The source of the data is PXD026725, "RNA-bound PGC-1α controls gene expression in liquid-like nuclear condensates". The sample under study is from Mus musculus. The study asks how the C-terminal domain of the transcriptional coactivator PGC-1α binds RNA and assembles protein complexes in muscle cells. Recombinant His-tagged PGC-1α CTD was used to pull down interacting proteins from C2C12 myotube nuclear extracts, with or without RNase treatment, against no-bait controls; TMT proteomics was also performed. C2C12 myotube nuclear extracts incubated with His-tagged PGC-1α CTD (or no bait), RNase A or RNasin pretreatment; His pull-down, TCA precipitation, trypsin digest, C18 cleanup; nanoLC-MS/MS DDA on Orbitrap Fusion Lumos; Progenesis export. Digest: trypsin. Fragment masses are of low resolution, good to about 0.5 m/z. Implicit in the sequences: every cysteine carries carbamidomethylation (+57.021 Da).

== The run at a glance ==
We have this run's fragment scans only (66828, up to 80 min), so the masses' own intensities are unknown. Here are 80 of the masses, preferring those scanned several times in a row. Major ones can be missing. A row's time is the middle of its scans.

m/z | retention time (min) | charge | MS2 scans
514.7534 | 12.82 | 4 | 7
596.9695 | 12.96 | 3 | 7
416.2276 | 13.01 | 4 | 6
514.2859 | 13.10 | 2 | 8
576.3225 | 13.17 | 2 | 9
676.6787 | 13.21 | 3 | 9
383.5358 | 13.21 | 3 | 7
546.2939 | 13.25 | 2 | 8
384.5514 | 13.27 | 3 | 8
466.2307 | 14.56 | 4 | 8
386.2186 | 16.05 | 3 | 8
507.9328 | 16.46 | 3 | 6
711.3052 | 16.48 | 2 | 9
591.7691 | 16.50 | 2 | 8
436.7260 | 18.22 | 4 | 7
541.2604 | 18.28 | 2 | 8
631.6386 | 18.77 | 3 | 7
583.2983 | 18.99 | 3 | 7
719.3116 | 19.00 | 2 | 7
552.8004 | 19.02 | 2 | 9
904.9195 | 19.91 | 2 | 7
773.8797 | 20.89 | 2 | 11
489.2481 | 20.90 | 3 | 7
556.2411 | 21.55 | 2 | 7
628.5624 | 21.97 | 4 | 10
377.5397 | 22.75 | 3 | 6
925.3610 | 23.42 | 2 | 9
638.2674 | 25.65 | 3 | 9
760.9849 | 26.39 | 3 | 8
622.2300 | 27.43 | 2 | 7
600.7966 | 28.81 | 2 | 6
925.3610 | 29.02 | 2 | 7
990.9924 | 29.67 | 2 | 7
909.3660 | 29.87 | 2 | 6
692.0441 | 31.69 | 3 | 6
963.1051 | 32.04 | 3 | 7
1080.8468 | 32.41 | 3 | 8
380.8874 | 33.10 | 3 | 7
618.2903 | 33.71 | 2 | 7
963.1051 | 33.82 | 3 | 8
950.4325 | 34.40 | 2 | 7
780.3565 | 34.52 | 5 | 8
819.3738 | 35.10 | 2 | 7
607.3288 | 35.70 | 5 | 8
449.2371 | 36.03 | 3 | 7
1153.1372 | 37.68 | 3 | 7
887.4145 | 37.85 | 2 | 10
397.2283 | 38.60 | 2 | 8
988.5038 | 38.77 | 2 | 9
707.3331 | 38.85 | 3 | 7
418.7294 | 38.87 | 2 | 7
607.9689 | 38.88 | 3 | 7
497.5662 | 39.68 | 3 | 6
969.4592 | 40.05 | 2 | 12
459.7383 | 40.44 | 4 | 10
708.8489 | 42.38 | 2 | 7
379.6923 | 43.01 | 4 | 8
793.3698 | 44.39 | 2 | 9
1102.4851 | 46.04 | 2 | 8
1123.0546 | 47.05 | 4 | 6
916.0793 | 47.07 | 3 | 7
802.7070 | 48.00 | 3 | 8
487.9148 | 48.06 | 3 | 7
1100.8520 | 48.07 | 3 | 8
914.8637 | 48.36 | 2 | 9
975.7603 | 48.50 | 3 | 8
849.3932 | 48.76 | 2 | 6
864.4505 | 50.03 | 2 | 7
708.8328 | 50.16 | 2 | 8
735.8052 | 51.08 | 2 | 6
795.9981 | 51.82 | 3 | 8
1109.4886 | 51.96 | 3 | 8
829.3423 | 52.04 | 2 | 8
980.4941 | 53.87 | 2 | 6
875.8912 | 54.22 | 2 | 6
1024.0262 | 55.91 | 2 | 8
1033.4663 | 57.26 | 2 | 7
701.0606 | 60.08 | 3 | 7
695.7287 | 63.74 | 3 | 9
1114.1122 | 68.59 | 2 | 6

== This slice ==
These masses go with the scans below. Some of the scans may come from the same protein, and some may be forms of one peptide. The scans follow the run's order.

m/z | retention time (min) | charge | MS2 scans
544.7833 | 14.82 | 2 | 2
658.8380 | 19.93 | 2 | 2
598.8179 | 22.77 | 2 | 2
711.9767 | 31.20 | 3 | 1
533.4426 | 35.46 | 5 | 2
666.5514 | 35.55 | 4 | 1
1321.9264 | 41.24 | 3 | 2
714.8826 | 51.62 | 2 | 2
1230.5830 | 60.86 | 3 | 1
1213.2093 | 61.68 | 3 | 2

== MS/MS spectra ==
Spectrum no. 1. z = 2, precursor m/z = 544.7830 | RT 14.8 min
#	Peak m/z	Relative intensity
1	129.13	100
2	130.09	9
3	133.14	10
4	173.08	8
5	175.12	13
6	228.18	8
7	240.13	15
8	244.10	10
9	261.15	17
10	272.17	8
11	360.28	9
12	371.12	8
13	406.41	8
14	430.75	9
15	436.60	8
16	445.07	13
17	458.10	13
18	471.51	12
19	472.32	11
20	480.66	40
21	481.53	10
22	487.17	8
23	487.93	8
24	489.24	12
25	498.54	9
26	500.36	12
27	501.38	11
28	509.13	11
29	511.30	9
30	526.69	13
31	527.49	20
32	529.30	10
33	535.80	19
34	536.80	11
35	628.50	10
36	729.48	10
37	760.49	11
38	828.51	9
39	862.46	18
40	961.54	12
Peak labels: 133.14 = y1 +N, 261.15 = y2 +K, 360.28 = y3 +V, 489.24 = y4 +E, 760.49 = y7 +EAA, 445.07 = y8 2+ +K, 458.10 = b4, 529.30 = b5 +A, 729.48 = b7 +AE, 828.51 = b8 +V, 244.10 = y2-NH3, 511.30 = b5-H2O, 173.08 = a2, 535.80 = precursor-H2O 2+
Call: AEKEAAEVKN
Certainty: 99%
Protein: Mitochondrial proton/calcium exchanger protein (Letm1, Q9Z2I0)

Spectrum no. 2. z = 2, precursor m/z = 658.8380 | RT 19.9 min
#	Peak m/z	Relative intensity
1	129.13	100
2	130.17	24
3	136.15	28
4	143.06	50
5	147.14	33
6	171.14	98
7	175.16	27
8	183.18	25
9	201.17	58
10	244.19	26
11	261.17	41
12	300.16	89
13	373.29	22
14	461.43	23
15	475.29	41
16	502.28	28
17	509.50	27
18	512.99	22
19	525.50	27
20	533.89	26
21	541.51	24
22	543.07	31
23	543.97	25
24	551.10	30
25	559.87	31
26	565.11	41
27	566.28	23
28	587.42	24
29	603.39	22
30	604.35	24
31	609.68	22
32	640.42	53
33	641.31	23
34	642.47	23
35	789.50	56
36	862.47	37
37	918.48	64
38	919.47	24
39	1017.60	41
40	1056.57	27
Peak labels: 147.14 = y1 +K, 261.17 = y2 +N, 475.29 = y4 +VD, 603.39 = y5 +K, 789.50 = y7 +GE, 918.48 = y8 +E, 1017.60 = y9 +V, 509.50 = y9 2+, 609.68 = y11 2+ +AE, 171.14 = b2 +VA, 300.16 = b3 +E, 1056.57 = b10, 129.13 = y1-H2O, 244.19 = y2-NH3, 143.06 = a2, 919.47 = y8 isotope
Call: VAEVEGEKVDNK
Certainty: 99%
Protein: Mitochondrial proton/calcium exchanger protein (Letm1, Q9Z2I0)

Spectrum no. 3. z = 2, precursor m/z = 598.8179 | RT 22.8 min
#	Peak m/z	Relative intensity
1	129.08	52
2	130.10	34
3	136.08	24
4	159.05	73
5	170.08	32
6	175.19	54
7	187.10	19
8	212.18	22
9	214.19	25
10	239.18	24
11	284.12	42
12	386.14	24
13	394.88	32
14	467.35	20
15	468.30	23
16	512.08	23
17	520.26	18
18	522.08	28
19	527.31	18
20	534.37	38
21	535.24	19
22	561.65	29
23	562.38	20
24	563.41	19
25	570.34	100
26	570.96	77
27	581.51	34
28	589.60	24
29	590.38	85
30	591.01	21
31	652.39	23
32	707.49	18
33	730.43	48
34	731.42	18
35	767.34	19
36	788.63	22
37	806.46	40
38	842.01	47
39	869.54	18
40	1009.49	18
Peak labels: 175.19 = y1 +R, 534.37 = y11 2+, 187.10 = b2 +EG, 284.12 = b3 +P, 159.05 = a2
Call: EGPGTPPTTLAR
Certainty: 35%
Next best: something unlisted - 65%
Protein: Membrane-associated phosphatidylinositol transfer protein 1 (Pitpnm1, O35954), if the peptide is right

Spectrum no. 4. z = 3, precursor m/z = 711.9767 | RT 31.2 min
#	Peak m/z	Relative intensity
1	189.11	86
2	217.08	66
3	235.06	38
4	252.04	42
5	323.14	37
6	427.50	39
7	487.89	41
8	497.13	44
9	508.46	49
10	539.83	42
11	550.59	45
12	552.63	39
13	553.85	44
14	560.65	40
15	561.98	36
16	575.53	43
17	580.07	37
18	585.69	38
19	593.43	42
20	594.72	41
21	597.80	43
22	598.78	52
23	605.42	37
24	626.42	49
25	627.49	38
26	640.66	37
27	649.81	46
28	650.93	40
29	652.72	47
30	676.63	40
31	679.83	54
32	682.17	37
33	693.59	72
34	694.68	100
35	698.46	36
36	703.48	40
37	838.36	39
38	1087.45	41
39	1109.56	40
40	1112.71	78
Peak labels: 652.72 = y5, 1112.71 = y9, 649.81 = y11 2+ +SV, 693.59 = y12 2+ +S, 217.08 = b2 +SE, 698.46 = b13 2+, 189.11 = a2
Call: SEDEAGCSSVDEESYKTLK
Certainty: 90%
Protein: Arginine/serine-rich coiled-coil protein 2 (Rsrc2, A2RTL5)

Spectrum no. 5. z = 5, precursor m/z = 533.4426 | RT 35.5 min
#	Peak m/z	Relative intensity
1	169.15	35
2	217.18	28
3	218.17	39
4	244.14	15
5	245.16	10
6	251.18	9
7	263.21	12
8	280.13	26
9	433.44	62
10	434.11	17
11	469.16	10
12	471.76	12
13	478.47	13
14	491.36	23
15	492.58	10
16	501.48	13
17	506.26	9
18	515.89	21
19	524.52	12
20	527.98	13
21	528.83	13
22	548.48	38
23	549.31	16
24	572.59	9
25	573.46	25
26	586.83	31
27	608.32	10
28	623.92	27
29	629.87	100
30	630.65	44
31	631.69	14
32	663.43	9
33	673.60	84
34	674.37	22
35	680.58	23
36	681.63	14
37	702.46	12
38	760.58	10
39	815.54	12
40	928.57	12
Peak labels: 218.17 = y2 +AK, 491.36 = y5 +SAD, 680.58 = y12 2+, 760.58 = y13 2+ +C, 702.46 = b11 2+, 280.13 = a2
Call: CFDKFCANTCVDCRKPISADAK
Certainty: 90%
Protein: Four and a half LIM domains protein 1 (Fhl1, P97447)

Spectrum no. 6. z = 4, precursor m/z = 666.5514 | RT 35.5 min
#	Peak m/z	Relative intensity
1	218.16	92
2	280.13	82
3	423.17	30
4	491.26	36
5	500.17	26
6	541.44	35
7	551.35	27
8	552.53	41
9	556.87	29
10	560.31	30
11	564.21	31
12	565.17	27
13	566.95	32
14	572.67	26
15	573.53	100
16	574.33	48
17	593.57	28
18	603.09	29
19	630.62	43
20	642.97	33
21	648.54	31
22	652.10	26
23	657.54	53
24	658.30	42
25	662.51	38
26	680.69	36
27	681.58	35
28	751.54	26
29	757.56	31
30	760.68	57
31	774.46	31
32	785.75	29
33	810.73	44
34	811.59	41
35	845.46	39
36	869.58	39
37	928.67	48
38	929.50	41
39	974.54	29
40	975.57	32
Same neutral mass as scan 5, at another charge and at about the same time. The peaks in common include that scan's y2, y5, y12 2+ and y13 2+.
Peak labels: 218.16 = y2 +AK, 491.26 = y5 +SAD, 680.69 = y12 2+, 760.68 = y13 2+ +C, 810.73 = y14 2+ +T, 603.09 = y16 3+ +AN, 423.17 = b3 +CFD, 551.35 = b4 +K, 572.67 = b9 2+, 974.54 = y17-H2O 2+, 280.13 = a2, 751.54 = y13-H2O 2+ or b12-NH3 2+
Call: CFDKFCANTCVDCRKPISADAK
Certainty: 99%
Protein: Four and a half LIM domains protein 1 (Fhl1, P97447)

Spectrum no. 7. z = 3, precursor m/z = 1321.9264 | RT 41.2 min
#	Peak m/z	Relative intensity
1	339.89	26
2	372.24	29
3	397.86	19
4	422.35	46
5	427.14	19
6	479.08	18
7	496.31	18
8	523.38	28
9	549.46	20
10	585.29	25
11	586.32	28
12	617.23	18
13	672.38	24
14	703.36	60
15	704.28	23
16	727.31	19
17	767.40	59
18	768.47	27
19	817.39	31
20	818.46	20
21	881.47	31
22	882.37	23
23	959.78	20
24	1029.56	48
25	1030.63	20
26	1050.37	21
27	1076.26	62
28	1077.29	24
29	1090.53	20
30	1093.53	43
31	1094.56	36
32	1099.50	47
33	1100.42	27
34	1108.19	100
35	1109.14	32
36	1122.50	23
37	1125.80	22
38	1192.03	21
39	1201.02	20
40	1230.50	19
Peak labels: 617.23 = y5, 1050.37 = y18 2+, 1093.53 = y19 2+ +S, 1099.50 = y29 3+, 1076.26 = b20 2+
Call: [+42.0106]-AAEEPQQQKQEPLGSDSEGVNCLAYDEAIM[+15.9949]AQQDR
Certainty: 50%
Next best: AGTSSAGASGWTSAGSLNSVPTNSAQQGHNSPDNPM[+15.9949]TSSTK - 20%; something unlisted - 30%
More than one sequence is compatible with the scan.
Protein: Ubiquitin thioesterase OTUB1 (Otub1, Q7TQI3), if the peptide is right

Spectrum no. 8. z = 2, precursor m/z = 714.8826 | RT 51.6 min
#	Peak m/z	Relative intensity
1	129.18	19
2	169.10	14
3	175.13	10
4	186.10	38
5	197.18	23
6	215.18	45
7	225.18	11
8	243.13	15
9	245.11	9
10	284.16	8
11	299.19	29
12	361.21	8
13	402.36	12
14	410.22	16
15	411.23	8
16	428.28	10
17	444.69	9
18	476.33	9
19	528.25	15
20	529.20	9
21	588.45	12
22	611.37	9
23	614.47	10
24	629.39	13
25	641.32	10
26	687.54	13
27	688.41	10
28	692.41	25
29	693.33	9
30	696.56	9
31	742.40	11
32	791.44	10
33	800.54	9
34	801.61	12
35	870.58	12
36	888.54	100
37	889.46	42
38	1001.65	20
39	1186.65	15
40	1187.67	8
Peak labels: 361.21 = y3 +TLK, 476.33 = y4 +D, 692.41 = y6 +SE, 791.44 = y7 +V, 888.54 = y8 +P, 444.69 = y8 2+, 1001.65 = y9 +L, 1186.65 = y11 +GQ, 243.13 = b2 +EI, 428.28 = b4 +GQ, 129.18 = y1-H2O, 870.58 = y8-H2O, 225.18 = b2-H2O, 410.22 = b4-H2O, 215.18 = a2, 693.33 = y6 isotope, 889.46 = y8 isotope, 1187.67 = y11 isotope
Call: EIGQLPVSEDTLK
Certainty: 99%
Protein: Neugrin (Ngrn, Q99KS2)

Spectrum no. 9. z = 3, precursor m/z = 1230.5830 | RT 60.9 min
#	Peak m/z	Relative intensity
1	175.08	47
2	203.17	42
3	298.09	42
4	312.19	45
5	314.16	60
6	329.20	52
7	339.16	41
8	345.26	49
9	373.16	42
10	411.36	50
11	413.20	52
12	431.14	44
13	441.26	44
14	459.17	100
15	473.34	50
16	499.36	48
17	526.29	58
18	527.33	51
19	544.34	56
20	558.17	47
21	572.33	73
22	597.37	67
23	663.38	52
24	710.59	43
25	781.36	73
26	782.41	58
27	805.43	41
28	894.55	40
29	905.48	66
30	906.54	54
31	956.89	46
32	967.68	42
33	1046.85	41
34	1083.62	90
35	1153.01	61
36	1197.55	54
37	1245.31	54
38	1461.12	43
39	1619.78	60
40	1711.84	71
Peak labels: 175.08 = y1 +R, 663.38 = y5, 905.48 = y7 +IE, 1619.78 = y13, 1083.62 = y18 2+, 1245.31 = y21 2+ +PLI, 1461.12 = y25 2+, 473.34 = b4, 572.33 = b5 +V
Call: IEDDVVVTQDSPLILSADCPKEMNDIEQICSR
Certainty: 90%
Protein: Xaa-Pro aminopeptidase 3 (Xpnpep3, B7ZMP1)

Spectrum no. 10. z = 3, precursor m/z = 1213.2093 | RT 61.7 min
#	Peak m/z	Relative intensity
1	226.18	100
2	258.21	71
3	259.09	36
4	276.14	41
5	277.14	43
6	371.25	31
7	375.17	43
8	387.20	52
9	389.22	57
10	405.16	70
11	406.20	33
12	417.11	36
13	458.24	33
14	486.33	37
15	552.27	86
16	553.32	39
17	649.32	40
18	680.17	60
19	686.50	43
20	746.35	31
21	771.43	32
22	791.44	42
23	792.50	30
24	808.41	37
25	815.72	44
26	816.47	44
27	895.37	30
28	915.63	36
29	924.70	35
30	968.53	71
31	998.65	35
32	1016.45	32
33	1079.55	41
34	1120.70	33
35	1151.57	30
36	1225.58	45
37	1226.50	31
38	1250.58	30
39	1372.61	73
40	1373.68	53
Peak labels: 276.14 = y2 +EK, 405.16 = y3 +E, 552.27 = y4 +F, 808.41 = y6 +QQ, 968.53 = y7 +C, 1225.58 = y9 +EQ, 1372.61 = y10 +F, 458.24 = b4, 686.50 = b6 +LD, 915.63 = b8 +QT, 1016.45 = b9 +T, 553.32 = y4 isotope, 1226.50 = y9 isotope, 1373.68 = y10 isotope
Call: SLKELDQTTPQYMENMEQVFEQCQQFEEK
Certainty: 90%
Protein: Protein kinase C and casein kinase substrate in neurons protein 2 (Pacsin2, Q9WVE8)

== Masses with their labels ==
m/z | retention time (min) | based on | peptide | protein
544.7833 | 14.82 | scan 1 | AEKEAAEVKN | Letm1
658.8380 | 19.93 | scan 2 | VAEVEGEKVDNK | Letm1
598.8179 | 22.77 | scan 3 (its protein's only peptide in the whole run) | EGPGTPPTTLAR (only a guess) | Pitpnm1, if the peptide is right (rests on one peptide)
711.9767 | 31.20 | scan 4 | SEDEAGCSSVDEESYKTLK | Rsrc2
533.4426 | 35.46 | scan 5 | CFDKFCANTCVDCRKPISADAK | Fhl1
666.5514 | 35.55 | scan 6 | CFDKFCANTCVDCRKPISADAK | Fhl1
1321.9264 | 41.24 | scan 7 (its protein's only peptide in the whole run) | [+42.0106]-AAEEPQQQKQEPLGSDSEGVNCLAYDEAIM[+15.9949]AQQDR (only a guess) | Otub1, if the peptide is right (rests on one peptide)
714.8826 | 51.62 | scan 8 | EIGQLPVSEDTLK | Ngrn
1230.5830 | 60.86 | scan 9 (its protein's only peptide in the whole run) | IEDDVVVTQDSPLILSADCPKEMNDIEQICSR | Xpnpep3 (rests on one peptide)
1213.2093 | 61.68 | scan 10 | SLKELDQTTPQYMENMEQVFEQCQQFEEK | Pacsin2

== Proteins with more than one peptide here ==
- Scans 1 and 2: 2 peptides of Mitochondrial proton/calcium exchanger protein (Letm1, Q9Z2I0). These scans cover residues 451-462 and 729-738 of its 738 residues.